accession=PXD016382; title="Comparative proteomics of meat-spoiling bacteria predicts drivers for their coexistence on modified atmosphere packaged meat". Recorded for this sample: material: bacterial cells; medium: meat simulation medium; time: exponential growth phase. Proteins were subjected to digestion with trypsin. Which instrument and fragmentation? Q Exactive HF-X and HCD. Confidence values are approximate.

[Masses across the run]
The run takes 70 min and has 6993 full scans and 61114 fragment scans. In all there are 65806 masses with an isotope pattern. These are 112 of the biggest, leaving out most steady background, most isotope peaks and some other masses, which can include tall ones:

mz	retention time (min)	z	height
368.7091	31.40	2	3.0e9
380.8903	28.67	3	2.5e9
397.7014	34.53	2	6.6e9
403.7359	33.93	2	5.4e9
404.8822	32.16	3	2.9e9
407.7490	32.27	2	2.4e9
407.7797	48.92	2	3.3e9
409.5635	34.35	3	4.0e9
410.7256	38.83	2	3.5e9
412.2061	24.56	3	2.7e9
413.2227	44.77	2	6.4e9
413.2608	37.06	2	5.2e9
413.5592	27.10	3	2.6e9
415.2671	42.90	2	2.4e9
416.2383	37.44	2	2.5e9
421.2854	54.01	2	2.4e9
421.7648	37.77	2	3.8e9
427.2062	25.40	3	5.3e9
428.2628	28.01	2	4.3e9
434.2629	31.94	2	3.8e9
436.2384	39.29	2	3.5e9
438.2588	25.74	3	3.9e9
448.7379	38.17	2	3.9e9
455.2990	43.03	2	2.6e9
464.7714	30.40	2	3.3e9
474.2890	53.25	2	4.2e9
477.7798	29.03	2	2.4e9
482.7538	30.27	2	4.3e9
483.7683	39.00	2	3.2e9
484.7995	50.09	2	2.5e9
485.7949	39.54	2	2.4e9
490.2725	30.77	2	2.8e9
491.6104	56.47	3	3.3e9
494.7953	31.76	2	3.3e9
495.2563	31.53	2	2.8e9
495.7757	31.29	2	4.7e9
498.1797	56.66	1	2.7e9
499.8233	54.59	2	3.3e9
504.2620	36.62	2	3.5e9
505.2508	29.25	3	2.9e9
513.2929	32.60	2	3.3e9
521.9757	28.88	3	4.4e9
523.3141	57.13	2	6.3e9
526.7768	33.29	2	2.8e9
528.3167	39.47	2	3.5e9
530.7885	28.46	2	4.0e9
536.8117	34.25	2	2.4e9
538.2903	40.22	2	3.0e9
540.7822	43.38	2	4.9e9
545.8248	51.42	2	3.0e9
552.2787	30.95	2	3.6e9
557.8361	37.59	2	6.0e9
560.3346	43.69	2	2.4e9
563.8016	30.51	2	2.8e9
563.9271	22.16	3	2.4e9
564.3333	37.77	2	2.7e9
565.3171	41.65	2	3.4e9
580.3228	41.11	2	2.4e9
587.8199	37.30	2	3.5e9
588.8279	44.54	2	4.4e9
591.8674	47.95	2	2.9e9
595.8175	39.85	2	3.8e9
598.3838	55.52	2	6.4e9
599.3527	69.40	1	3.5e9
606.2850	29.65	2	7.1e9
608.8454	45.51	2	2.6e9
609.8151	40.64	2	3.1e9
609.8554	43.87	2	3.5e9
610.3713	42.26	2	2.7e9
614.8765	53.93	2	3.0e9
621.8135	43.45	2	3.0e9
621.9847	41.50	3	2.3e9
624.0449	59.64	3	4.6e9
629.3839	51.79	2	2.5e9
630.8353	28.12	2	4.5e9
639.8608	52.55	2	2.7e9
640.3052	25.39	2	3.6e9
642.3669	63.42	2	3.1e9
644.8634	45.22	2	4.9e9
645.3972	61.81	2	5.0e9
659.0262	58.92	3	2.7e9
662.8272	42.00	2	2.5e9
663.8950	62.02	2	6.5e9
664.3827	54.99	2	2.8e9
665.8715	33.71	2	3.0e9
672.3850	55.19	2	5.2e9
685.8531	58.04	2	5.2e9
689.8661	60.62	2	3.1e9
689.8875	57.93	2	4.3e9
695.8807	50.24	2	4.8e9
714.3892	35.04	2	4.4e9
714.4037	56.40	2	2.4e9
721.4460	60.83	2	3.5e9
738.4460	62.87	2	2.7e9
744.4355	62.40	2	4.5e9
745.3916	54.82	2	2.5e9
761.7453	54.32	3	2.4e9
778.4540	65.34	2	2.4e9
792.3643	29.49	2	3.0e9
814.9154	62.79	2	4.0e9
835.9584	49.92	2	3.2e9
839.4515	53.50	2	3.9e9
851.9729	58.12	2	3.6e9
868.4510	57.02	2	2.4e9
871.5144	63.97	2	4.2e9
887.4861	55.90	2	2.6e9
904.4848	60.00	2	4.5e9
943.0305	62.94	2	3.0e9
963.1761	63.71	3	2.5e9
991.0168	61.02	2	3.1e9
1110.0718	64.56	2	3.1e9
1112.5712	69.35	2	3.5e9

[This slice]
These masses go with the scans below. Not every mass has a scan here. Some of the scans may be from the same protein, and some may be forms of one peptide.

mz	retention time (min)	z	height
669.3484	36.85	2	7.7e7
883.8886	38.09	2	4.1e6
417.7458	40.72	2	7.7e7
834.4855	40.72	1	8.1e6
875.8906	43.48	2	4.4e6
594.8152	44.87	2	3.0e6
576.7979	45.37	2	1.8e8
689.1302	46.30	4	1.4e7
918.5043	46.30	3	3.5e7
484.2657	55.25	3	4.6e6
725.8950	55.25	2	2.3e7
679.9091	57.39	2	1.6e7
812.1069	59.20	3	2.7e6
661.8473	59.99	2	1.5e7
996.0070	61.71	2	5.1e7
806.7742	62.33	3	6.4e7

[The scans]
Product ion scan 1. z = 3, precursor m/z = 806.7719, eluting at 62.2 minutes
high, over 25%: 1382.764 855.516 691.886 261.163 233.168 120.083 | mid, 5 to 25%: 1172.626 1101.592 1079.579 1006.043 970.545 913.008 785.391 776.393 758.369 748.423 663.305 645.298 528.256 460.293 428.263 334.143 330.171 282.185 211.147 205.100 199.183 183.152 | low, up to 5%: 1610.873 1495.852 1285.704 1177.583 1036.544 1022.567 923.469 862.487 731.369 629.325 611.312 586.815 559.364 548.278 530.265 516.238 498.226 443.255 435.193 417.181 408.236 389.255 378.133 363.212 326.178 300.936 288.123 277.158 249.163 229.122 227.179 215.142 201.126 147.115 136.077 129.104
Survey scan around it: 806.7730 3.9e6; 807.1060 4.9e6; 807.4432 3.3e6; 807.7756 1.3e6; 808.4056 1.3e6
Annotated peaks: 147.115 y(1)+, 389.255 y(3)+, 460.293 y(4)+, 559.364 y(5)+, 855.516 y(8)+, 428.263 y(8)++, 970.545 y(9)+, 1101.592 y(10)+, 1172.626 y(11)+, 586.815 y(11)++, 1285.704 y(12)+, 1382.764 y(13)+, 691.886 y(13)++, 1495.852 y(14)+, 748.423 y(14)++, 1610.873 y(15)+, 862.487 y(16)++, 913.008 y(17)++, 1006.043 y(19)++, 1079.579 y(20)++, 261.163 b(2)+, 408.236 b(3)+, 923.469 b(8)+, 1036.544 b(9)+, 129.104 y(1)-H2O+, 233.168 a(2)+, 183.152 LP-CO internal, 201.126 LD-CO internal, 205.100 FG internal, 211.147 LP internal, 215.142 TL internal, 229.122 LD internal, 282.185 PIA internal, 288.123 GET internal, 326.178 DLP internal, 330.171 TLD internal, 334.143 FGE internal, 435.193 FGET internal, 443.255 TLDL internal, 528.256 PIAMD internal, 120.083 imm. F
Top hit: FIFGETLDLPIAMDPAQVANKK
Match confidence: very strong
Protein: Penicillin-binding protein (CKN69_01585, A0A7Z8D0D1)

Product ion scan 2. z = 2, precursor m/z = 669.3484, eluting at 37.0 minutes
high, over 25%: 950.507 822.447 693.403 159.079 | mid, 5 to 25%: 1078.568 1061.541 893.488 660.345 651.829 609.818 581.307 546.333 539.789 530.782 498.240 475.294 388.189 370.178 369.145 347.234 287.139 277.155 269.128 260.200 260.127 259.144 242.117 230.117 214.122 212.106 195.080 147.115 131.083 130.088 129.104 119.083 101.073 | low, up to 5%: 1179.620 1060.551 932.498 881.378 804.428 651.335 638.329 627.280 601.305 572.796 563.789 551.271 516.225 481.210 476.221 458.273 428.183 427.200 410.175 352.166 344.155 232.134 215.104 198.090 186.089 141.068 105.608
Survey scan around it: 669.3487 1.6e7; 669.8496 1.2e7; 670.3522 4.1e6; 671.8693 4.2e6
Annotated peaks: 147.115 y(1)+, 260.200 y(2)+, 347.234 y(3)+, 475.294 y(4)+, 546.333 y(5)+, 693.403 y(6)+, 822.447 y(7)+, 893.488 y(8)+, 950.507 y(9)+, 1078.568 y(10)+, 539.789 y(10)++, 1179.620 y(11)+, 159.079 b(2)+, 260.127 b(3)+, 388.189 b(4)+, 129.104 y(1)-H2O+, 130.088 y(1)-NH3+, 932.498 y(9)-H2O+, 1060.551 y(10)-H2O+, 1061.541 y(10)-NH3+, 530.782 y(10)-H2O++, 581.307 y(11)-H2O++, 609.818 y(12)-H2O++, 141.068 b(2)-H2O+, 242.117 b(3)-H2O+, 370.178 b(4)-H2O+, 427.200 b(5)-H2O+, 428.183 b(5)-NH3+, 498.240 b(6)-H2O+, 627.280 b(7)-H2O+, 131.083 a(2)+, 232.134 a(3)+, 660.345 parent-H2O++, 186.089 QG internal, 212.106 TQ-H2O internal, 230.117 TQ internal, 269.128 GTQ-H2O internal, 287.139 GTQ internal, 476.221 EFAQ internal, 101.073 imm. Q
Top hit: TGTQGAEFAQSIK
Match confidence: very strong
Protein: Amino acid ABC transporter substrate-binding protein/permease (MX635_01295, A0A5F0MVD8)

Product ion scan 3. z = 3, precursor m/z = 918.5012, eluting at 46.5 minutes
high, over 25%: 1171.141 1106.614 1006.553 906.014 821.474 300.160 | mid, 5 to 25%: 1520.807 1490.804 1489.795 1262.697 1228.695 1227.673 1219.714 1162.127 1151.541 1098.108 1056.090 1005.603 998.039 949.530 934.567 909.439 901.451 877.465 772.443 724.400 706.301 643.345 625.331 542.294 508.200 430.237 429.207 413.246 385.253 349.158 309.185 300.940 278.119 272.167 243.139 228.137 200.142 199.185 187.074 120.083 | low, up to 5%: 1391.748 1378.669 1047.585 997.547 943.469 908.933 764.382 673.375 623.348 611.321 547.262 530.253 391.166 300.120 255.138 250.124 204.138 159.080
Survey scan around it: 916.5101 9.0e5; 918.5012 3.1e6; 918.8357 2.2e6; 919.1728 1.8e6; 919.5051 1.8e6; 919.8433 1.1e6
Annotated peaks: 821.474 y(8)+, 934.567 y(9)+, 1005.603 y(10)+, 906.014 y(18)++, 949.530 y(19)++, 1006.553 y(20)++, 1056.090 y(21)++, 1106.614 y(22)++, 1171.141 y(23)++, 1227.673 y(24)++, 187.074 b(2)+, 300.160 b(3)+, 413.246 b(4)+, 542.294 b(5)+, 643.345 b(6)+, 200.142 y(2)-H2O+, 385.253 y(4)-NH3+, 997.547 y(20)-H2O++, 998.039 y(20)-NH3++, 1047.585 y(21)-NH3++, 1098.108 y(22)-NH3++, 1162.127 y(23)-H2O++, 625.331 b(6)-H2O+, 724.400 b(7)-H2O+, 159.080 a(2)+, 272.167 a(3)+, 243.139 IE internal
Top hit: DALIETVNSPQGTAHTLAIPGHQIAAK
Match confidence: strong
Protein: Penicillin-binding protein (CKN69_01585, A0A7Z8D0D1)

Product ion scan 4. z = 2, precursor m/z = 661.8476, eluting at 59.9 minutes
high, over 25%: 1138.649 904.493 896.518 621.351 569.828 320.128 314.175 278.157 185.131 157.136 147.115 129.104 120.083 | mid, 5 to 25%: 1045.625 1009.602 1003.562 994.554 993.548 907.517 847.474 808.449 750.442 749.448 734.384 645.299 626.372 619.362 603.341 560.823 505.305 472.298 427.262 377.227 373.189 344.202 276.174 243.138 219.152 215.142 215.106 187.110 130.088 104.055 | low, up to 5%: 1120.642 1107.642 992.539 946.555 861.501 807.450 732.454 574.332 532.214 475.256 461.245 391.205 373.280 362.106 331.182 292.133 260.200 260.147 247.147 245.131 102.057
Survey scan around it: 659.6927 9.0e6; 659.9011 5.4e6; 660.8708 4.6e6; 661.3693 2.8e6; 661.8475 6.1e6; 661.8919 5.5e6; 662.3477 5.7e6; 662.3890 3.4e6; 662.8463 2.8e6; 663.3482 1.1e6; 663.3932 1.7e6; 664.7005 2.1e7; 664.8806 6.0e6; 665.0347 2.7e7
Annotated peaks: 147.115 y(1)+, 260.200 y(2)+, 619.362 y(5)+, 734.384 y(6)+, 847.474 y(7)+, 904.493 y(8)+, 1003.562 y(9)+, 320.128 b(3)+, 129.104 y(1)-H2O+, 130.088 y(1)-NH3+, 292.133 a(3)+, 362.106 DMD internal, 104.055 imm. M, 120.083 imm. F
Top hit: GDFVGIDMDLLK
Match confidence: very strong
Protein: Amino acid ABC transporter substrate-binding protein/permease (MX635_01295, A0A5F0MVD8)

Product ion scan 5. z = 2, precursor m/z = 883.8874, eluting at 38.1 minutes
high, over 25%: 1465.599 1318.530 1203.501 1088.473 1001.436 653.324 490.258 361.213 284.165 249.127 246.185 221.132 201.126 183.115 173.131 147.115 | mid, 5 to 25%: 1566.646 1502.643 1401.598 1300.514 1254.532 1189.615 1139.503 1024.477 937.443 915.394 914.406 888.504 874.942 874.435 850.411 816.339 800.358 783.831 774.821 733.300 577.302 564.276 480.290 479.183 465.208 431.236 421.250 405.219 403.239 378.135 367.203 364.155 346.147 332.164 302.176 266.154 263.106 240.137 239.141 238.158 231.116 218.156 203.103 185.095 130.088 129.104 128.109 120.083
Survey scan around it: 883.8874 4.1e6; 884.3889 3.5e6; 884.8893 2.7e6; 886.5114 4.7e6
Annotated peaks: 147.115 y(1)+, 246.185 y(2)+, 361.213 y(3)+, 490.258 y(4)+, 653.324 y(5)+, 800.358 y(6)+, 914.406 y(7)+, 1001.436 y(8)+, 1088.473 y(9)+, 1203.501 y(10)+, 1318.530 y(11)+, 1465.599 y(12)+, 733.300 y(12)++, 1566.646 y(13)+, 783.831 y(13)++, 201.126 b(2)+, 302.176 b(3)+, 564.276 b(5)+, 129.104 y(1)-H2O+, 130.088 y(1)-NH3+, 850.411 y(7)-CH4SO+, 937.443 y(8)-CH4SO+, 1024.477 y(9)-CH4SO+, 1139.503 y(10)-CH4SO+, 1254.532 y(11)-CH4SO+, 1300.514 y(11)-H2O+, 1401.598 y(12)-CH4SO+, 1502.643 y(13)-CH4SO+, 774.821 y(13)-H2O++, 183.115 b(2)-H2O+, 284.165 b(3)-H2O+, 431.236 b(4)-H2O+, 173.131 a(2)+, 185.095 TT-H2O internal, 203.103 TT internal, 221.132 TF-CO internal, 231.116 TF-H2O internal, 249.127 TF internal, 263.106 FD internal, 346.147 TFD-H2O internal, 364.155 TFD internal, 378.135 FDD internal, 465.208 TTFD internal, 479.183 TFDD internal, 120.083 imm. F
Top hit: VTTFDDSSNM(ox)YEDVK
Match confidence: very strong
Protein: Amino acid ABC transporter substrate-binding protein/permease (MX635_01295, A0A5F0MVD8)

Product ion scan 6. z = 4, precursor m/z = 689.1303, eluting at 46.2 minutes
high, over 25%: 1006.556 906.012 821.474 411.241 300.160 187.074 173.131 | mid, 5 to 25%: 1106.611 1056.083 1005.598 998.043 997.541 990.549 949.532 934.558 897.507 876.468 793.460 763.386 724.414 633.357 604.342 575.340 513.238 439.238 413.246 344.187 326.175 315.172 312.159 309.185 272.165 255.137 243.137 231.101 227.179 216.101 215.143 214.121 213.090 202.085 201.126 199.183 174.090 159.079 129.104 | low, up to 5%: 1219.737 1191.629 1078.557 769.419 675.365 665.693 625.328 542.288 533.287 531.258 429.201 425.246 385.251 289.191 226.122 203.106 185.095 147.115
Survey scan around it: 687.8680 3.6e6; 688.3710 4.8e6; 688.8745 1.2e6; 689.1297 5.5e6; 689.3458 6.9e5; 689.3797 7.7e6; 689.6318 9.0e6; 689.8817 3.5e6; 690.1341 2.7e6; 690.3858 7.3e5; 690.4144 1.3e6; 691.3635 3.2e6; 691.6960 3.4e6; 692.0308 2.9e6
Same neutral mass as scan 3, in a different charge state and at about the same time. The peaks in common include scan 3's y(8)+, y(9)+, y(10)+, y(18)++, y(19)++, y(20)++, y(21)++ and y(22)++.
Annotated peaks: 147.115 y(1)+, 289.191 y(3)+, 724.414 y(7)+, 821.474 y(8)+, 411.241 y(8)++, 934.558 y(9)+, 1005.598 y(10)+, 1219.737 y(12)+, 793.460 y(16)++, 906.012 y(18)++, 604.342 y(18)+++, 949.532 y(19)++, 633.357 y(19)+++, 1006.556 y(20)++, 1056.083 y(21)++, 1106.611 y(22)++, 187.074 b(2)+, 300.160 b(3)+, 413.246 b(4)+, 542.288 b(5)+, 129.104 y(1)-H2O+, 201.126 y(2)-NH3+, 385.251 y(4)-NH3+, 897.507 y(18)-NH3++, 997.541 y(20)-H2O++, 998.043 y(20)-NH3++, 625.328 b(6)-H2O+, 159.079 a(2)+, 272.165 a(3)+, 174.090 NS-CO internal, 185.095 SP internal, 199.183 LI-CO internal, 202.085 NS internal, 203.106 ET-CO internal, 213.090 ET-H2O internal, 214.121 VN internal, 215.143 TL internal, 226.122 PQ internal, 227.179 LI internal, 231.101 ET internal, 243.137 IE internal, 315.172 TVN internal, 326.175 IET-H2O internal, 344.187 IET internal, 533.287 PGHQI internal
Top hit: DALIETVNSPQGTAHTLAIPGHQIAAK
Match confidence: very strong
Protein: Penicillin-binding protein (CKN69_01585, A0A7Z8D0D1)

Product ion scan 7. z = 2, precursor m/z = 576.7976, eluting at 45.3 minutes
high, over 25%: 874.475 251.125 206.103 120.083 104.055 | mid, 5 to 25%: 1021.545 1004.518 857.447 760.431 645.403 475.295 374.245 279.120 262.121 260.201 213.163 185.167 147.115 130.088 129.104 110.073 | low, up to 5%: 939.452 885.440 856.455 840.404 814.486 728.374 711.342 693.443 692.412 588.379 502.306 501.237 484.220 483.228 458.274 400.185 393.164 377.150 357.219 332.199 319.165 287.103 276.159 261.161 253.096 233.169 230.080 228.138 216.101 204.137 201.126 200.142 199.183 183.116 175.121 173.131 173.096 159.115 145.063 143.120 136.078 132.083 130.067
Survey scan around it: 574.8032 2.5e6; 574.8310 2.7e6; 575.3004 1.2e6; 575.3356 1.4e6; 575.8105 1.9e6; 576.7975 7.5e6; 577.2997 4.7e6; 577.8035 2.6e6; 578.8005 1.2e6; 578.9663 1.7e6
Annotated peaks: 147.115 y(1)+, 260.201 y(2)+, 374.245 y(3)+, 475.295 y(4)+, 588.379 y(5)+, 645.403 y(6)+, 760.431 y(7)+, 874.475 y(8)+, 1021.545 y(9)+, 279.120 b(2)+, 393.164 b(3)+, 129.104 y(1)-H2O+, 130.088 y(1)-NH3+, 357.219 y(3)-NH3+, 857.447 y(8)-NH3+, 1004.518 y(9)-NH3+, 251.125 a(2)+, 200.142 NL-CO internal, 216.101 TN internal, 228.138 NL internal, 230.080 ND internal, 262.121 FN internal, 287.103 NDG internal, 377.150 FND internal, 400.185 NDGL internal, 104.055 imm. M, 120.083 imm. F
Top hit: MFNDGLTNLK
Match confidence: very strong
Protein: Amino acid ABC transporter substrate-binding protein/permease (MX635_01295, A0A5F0MVD8)

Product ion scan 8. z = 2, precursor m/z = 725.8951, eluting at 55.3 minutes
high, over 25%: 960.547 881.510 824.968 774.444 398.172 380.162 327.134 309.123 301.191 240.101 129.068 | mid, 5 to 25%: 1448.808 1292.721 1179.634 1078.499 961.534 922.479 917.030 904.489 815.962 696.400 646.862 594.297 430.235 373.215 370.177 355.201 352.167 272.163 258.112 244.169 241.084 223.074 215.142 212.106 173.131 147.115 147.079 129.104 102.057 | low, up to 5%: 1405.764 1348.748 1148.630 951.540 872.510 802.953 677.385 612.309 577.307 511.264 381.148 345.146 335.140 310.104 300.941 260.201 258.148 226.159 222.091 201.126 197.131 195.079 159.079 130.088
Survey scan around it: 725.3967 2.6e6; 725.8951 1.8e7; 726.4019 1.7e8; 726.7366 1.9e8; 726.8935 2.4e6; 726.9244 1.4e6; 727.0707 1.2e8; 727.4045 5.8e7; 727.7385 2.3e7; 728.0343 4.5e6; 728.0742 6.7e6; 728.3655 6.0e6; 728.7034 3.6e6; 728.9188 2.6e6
Relative to scan 4, the neutral mass is about 128.09 Da heavier. Recurring here: that scan's y(1)+, y(2)+ and y(8)+.
Annotated peaks: 147.115 y(1)+, 260.201 y(2)+, 904.489 y(8)+, 1078.499 b(10)+, 130.088 y(1)-NH3+
Top hit: KGDFVGIDMDLLK
Match confidence: strong
Protein: Amino acid ABC transporter substrate-binding protein/permease (MX635_01295, A0A5F0MVD8)

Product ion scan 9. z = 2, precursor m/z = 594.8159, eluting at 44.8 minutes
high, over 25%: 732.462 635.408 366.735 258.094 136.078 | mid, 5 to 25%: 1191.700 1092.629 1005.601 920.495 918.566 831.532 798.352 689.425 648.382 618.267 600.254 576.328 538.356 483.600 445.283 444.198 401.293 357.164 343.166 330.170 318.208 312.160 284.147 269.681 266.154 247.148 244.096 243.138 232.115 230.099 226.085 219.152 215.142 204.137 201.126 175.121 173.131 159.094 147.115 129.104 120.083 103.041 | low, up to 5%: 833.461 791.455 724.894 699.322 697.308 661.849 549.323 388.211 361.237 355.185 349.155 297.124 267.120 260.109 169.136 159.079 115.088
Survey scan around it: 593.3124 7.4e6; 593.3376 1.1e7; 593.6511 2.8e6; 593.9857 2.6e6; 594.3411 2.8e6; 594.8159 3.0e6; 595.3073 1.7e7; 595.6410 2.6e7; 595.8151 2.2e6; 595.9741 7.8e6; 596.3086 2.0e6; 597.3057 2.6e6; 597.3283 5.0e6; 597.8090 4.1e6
Annotated peaks: 147.115 y(1)+, 204.137 y(2)+, 445.283 y(5)+, 576.328 y(6)+, 244.096 b(2)+, 129.104 y(1)-H2O+, 226.085 b(2)-H2O+, 297.124 b(3)-H2O+, 798.352 b(8)-NH3+
Top hit: ENAGQLMAGLGK
Match confidence: strong
Protein: Amino acid ABC transporter substrate-binding protein/permease (MX635_01295, A0A5F0MVD8)
Likely co-fragmented peptide: GDYPC(cam)VSSSVPPHLLR (3+), giving 175.121 y(1)+, 401.293 y(3)+, 538.356 y(4)+, 635.408 y(5)+, 732.462 y(6)+, 831.532 y(7)+, 918.566 y(8)+, 1005.601 y(9)+, 1092.629 y(10)+, 1191.700 y(11)+

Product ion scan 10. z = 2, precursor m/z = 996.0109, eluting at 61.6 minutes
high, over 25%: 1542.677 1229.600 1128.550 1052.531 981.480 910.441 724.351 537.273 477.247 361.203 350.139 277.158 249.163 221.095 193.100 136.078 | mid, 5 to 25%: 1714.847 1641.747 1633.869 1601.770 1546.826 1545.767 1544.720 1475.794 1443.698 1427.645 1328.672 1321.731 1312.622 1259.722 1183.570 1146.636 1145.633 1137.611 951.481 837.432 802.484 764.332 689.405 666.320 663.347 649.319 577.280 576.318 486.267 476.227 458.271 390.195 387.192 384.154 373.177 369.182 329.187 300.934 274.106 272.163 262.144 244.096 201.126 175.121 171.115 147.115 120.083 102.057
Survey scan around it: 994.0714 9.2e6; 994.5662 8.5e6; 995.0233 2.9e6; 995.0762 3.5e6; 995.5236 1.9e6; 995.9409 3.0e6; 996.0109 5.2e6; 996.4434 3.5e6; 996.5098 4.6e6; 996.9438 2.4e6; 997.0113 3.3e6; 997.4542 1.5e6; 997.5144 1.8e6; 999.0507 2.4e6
Annotated peaks: 147.115 y(1)+, 262.144 y(2)+, 537.273 y(4)+, 666.320 y(5)+, 910.441 y(7)+, 981.480 y(8)+, 1128.550 y(9)+, 1229.600 y(10)+, 1328.672 y(11)+, 1443.698 y(12)+, 1601.770 y(14)+, 1714.847 y(15)+, 277.158 b(2)+, 663.347 b(6)+, 373.177 y(3)-NH3+, 249.163 a(2)+, 171.115 IG internal, 201.126 VT internal, 272.163 IGT internal, 274.106 GTD internal, 387.192 IGTD internal, 764.332 PFEFQD internal, 102.057 imm. E, 120.083 imm. F, 136.078 imm. Y
Top hit: YIIGTDVTFAPFEFQDK
Match confidence: very strong
Protein: Amino acid ABC transporter substrate-binding protein/permease (MX635_01295, A0A5F0MVD8)
Likely co-fragmented peptide: DAGLSASEIDEVILVGGSTR (2+), giving 175.121 y(1)+, 244.096 b(3)+, 477.247 y(5)+, 576.318 y(6)+, 689.405 y(7)+, 802.484 y(8)+, 1145.633 y(11)+

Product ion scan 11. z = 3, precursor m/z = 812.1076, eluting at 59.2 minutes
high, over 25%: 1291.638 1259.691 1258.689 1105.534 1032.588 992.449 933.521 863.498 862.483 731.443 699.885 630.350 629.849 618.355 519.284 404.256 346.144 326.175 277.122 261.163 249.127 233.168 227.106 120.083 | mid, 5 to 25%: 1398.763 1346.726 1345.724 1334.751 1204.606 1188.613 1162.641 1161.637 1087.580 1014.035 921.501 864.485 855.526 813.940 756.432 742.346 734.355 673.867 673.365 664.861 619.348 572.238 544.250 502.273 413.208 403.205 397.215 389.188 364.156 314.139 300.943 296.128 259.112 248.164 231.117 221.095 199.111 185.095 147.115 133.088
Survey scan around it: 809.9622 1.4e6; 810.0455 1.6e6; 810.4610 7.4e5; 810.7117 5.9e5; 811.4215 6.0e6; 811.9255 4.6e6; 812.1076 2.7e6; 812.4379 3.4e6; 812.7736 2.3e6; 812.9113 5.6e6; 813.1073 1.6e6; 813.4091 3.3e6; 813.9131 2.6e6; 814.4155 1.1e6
Against scan 1, this peptide measures about 16.01 Da heavier. The peaks in common include scan 1's b(2)+ and y(1)+. Moved by the same mass, divided by the ion's charge: scan 1's y(11)+ to 1188.613, y(13)+ to 1398.763, y(13)++ to 699.885, y(14)++ to 756.432, y(19)++ to 1014.035.
Annotated peaks: 147.115 y(1)+, 1188.613 y(11)+, 1398.763 y(13)+, 699.885 y(13)++, 756.432 y(14)++, 813.940 y(15)++, 1014.035 y(19)++, 1087.580 y(20)++, 261.163 b(2)+, 233.168 a(2)+, 120.083 imm. F
Top hit: FIFGETLDLPIAM(ox)DPAQVANKK
Match confidence: strong
Protein: Penicillin-binding protein (CKN69_01585, A0A7Z8D0D1)
Likely co-fragmented peptide: EFSPEVAMLVDGVTK (2+), giving 248.164 y(2)+, 277.122 b(2)+, 364.156 b(3)+, 404.256 y(4)+, 519.284 y(5)+, 618.355 y(6)+, 731.443 y(7)+, 862.483 y(8)+, 933.521 y(9)+, 1032.588 y(10)+, 1161.637 y(11)+, 1258.689 y(12)+, 1345.724 y(13)+

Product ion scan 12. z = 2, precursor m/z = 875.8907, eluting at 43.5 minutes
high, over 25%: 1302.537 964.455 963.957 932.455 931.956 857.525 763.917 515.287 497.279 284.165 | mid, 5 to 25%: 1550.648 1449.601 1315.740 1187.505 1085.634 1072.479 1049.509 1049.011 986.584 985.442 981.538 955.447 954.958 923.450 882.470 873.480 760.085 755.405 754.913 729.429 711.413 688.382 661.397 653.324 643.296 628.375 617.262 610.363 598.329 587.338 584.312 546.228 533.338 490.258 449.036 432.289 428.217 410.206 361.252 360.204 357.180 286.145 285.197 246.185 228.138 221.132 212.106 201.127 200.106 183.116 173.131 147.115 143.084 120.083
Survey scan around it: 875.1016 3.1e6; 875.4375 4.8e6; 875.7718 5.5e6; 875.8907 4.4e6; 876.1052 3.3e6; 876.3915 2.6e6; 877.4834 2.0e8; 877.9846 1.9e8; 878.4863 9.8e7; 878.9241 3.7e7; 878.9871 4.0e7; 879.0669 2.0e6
Compared with scan 5, the neutral mass is about 15.99 Da lighter. The peaks in common include that scan's b(2)+, y(1)+, y(2)+, y(4)+ and y(5)+. Shifted by that mass: that scan's y(8)+ to 985.442, y(9)+ to 1072.479, y(10)+ to 1187.505, y(11)+ to 1302.537, y(12)+ to 1449.601.
Annotated peaks: 147.115 y(1)+, 246.185 y(2)+, 490.258 y(4)+, 653.324 y(5)+, 985.442 y(8)+, 1072.479 y(9)+, 1187.505 y(10)+, 1302.537 y(11)+, 1449.601 y(12)+, 1550.648 y(13)+, 201.127 b(2)+, 183.116 b(2)-H2O+, 284.165 b(3)-H2O+, 173.131 a(2)+, 120.083 imm. F
Top hit: VTTFDDSSNMYEDVK
Match confidence: very strong
Protein: Amino acid ABC transporter substrate-binding protein/permease (MX635_01295, A0A5F0MVD8)
Likely co-fragmented peptide: AAGLDVGLPEGQM(ox)GNSEVGHTNIGAGR (3+), giving 143.084 b(2)+, 200.106 b(3)+, 360.204 y(4)+, 428.217 b(5)+, 584.312 b(7)+, 587.338 y(6)+, 688.382 y(7)+, 882.470 y(9)+, 981.538 y(10)+

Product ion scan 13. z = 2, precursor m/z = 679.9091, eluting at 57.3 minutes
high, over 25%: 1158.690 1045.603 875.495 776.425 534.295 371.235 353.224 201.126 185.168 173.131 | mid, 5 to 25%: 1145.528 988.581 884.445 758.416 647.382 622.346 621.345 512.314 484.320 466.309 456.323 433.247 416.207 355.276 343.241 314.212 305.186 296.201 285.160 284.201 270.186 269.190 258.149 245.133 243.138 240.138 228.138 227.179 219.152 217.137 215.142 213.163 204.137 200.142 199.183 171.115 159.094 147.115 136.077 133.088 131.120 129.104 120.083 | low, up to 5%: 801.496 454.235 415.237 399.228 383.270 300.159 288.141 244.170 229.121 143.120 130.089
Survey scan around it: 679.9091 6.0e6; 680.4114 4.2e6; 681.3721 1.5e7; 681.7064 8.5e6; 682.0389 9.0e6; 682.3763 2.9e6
Annotated peaks: 147.115 y(1)+, 204.137 y(2)+, 305.186 y(3)+, 433.247 y(4)+, 534.295 y(5)+, 647.382 y(6)+, 776.425 y(7)+, 875.495 y(8)+, 988.581 y(9)+, 1045.603 y(10)+, 1158.690 y(11)+, 201.126 b(2)+, 314.212 b(3)+, 371.235 b(4)+, 484.320 b(5)+, 129.104 y(1)-H2O+, 130.089 y(1)-NH3+, 415.237 y(4)-H2O+, 758.416 y(7)-H2O+, 296.201 b(3)-H2O+, 353.224 b(4)-H2O+, 466.309 b(5)-H2O+, 173.131 a(2)+, 343.241 a(4)+, 456.323 a(5)+, 143.120 IG-CO internal, 171.115 IG internal, 185.168 LV-CO internal, 199.183 II-CO internal, 213.163 LV internal, 215.142 LT internal, 227.179 II internal, 229.121 VE internal, 243.138 EL internal, 270.186 GLV internal, 284.201 IIG internal, 383.270 IGLV internal, 399.228 GLVE internal
Top hit: SIIGLVELTQTGK
Match confidence: very strong
Protein: Amino acid ABC transporter substrate-binding protein/permease (MX635_01295, A0A5F0MVD8)

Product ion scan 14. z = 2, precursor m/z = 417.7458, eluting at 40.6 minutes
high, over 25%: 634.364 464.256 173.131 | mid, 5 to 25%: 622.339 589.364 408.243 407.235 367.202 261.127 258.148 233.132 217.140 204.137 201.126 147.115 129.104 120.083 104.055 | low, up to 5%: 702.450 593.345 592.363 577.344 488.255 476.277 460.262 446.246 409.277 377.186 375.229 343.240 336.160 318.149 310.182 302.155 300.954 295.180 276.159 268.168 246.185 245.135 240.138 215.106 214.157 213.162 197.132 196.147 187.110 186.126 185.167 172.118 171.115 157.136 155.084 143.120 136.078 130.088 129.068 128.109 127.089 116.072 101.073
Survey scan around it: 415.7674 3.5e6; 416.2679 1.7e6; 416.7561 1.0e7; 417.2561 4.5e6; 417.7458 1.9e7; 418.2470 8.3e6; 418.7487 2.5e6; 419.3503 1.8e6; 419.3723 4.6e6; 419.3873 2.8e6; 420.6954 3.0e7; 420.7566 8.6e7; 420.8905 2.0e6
Annotated peaks: 147.115 y(1)+, 204.137 y(2)+, 367.202 y(3)+, 464.256 y(4)+, 577.344 y(5)+, 634.364 y(6)+, 201.126 b(2)+, 258.148 b(3)+, 129.104 y(1)-H2O+, 130.088 y(1)-NH3+, 186.126 y(2)-H2O+, 187.110 y(2)-NH3+, 446.246 y(4)-H2O+, 240.138 b(3)-H2O+, 173.131 a(2)+, 143.120 LG-CO internal, 171.115 LG internal, 233.132 PY-CO internal, 261.127 PY internal, 268.168 GLP internal, 318.149 PYG internal, 136.078 imm. Y
Top hit: SLGLPYGK
Match confidence: very strong
Protein: Amino acid ABC transporter substrate-binding protein/permease (MX635_01295, A0A5F0MVD8)

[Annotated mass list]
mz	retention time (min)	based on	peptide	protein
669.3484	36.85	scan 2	TGTQGAEFAQSIK	Amino acid ABC transporter substrate-binding protein/permease (A0A5F0MVD8)
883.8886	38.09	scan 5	VTTFDDSSNM(ox)YEDVK	Amino acid ABC transporter substrate-binding protein/permease (A0A5F0MVD8)
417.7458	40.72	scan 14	SLGLPYGK	Amino acid ABC transporter substrate-binding protein/permease (A0A5F0MVD8)
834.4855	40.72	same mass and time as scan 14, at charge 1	SLGLPYGK	Amino acid ABC transporter substrate-binding protein/permease (A0A5F0MVD8)
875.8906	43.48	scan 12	VTTFDDSSNMYEDVK	Amino acid ABC transporter substrate-binding protein/permease (A0A5F0MVD8)
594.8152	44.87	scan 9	ENAGQLMAGLGK	Amino acid ABC transporter substrate-binding protein/permease (A0A5F0MVD8)
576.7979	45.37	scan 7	MFNDGLTNLK	Amino acid ABC transporter substrate-binding protein/permease (A0A5F0MVD8)
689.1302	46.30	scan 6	DALIETVNSPQGTAHTLAIPGHQIAAK	Penicillin-binding protein (A0A7Z8D0D1)
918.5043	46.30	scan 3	DALIETVNSPQGTAHTLAIPGHQIAAK	Penicillin-binding protein (A0A7Z8D0D1)
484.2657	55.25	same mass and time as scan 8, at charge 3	KGDFVGIDMDLLK	Amino acid ABC transporter substrate-binding protein/permease (A0A5F0MVD8)
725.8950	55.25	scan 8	KGDFVGIDMDLLK	Amino acid ABC transporter substrate-binding protein/permease (A0A5F0MVD8)
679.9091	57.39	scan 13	SIIGLVELTQTGK	Amino acid ABC transporter substrate-binding protein/permease (A0A5F0MVD8)
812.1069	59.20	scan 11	FIFGETLDLPIAM(ox)DPAQVANKK	Penicillin-binding protein (A0A7Z8D0D1)
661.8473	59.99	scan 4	GDFVGIDMDLLK	Amino acid ABC transporter substrate-binding protein/permease (A0A5F0MVD8)
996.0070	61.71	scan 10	YIIGTDVTFAPFEFQDK	Amino acid ABC transporter substrate-binding protein/permease (A0A5F0MVD8)
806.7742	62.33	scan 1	FIFGETLDLPIAMDPAQVANKK	Penicillin-binding protein (A0A7Z8D0D1)

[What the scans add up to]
- Scans 1, 3, 6 and 11: 2 peptides of Penicillin-binding protein (CKN69_01585, A0A7Z8D0D1). These scans cover residues 508-529 and 595-621 of its 677 residues.
- Scans 2, 4, 5, 7, 8, 9, 10, 12, 13 and 14: 9 peptides of Amino acid ABC transporter substrate-binding protein/permease (MX635_01295, A0A5F0MVD8). These scans cover residues 37-66, 149-161, 168-182, 233-242, 273-284, 388-395 and 428-440 of its 480 residues.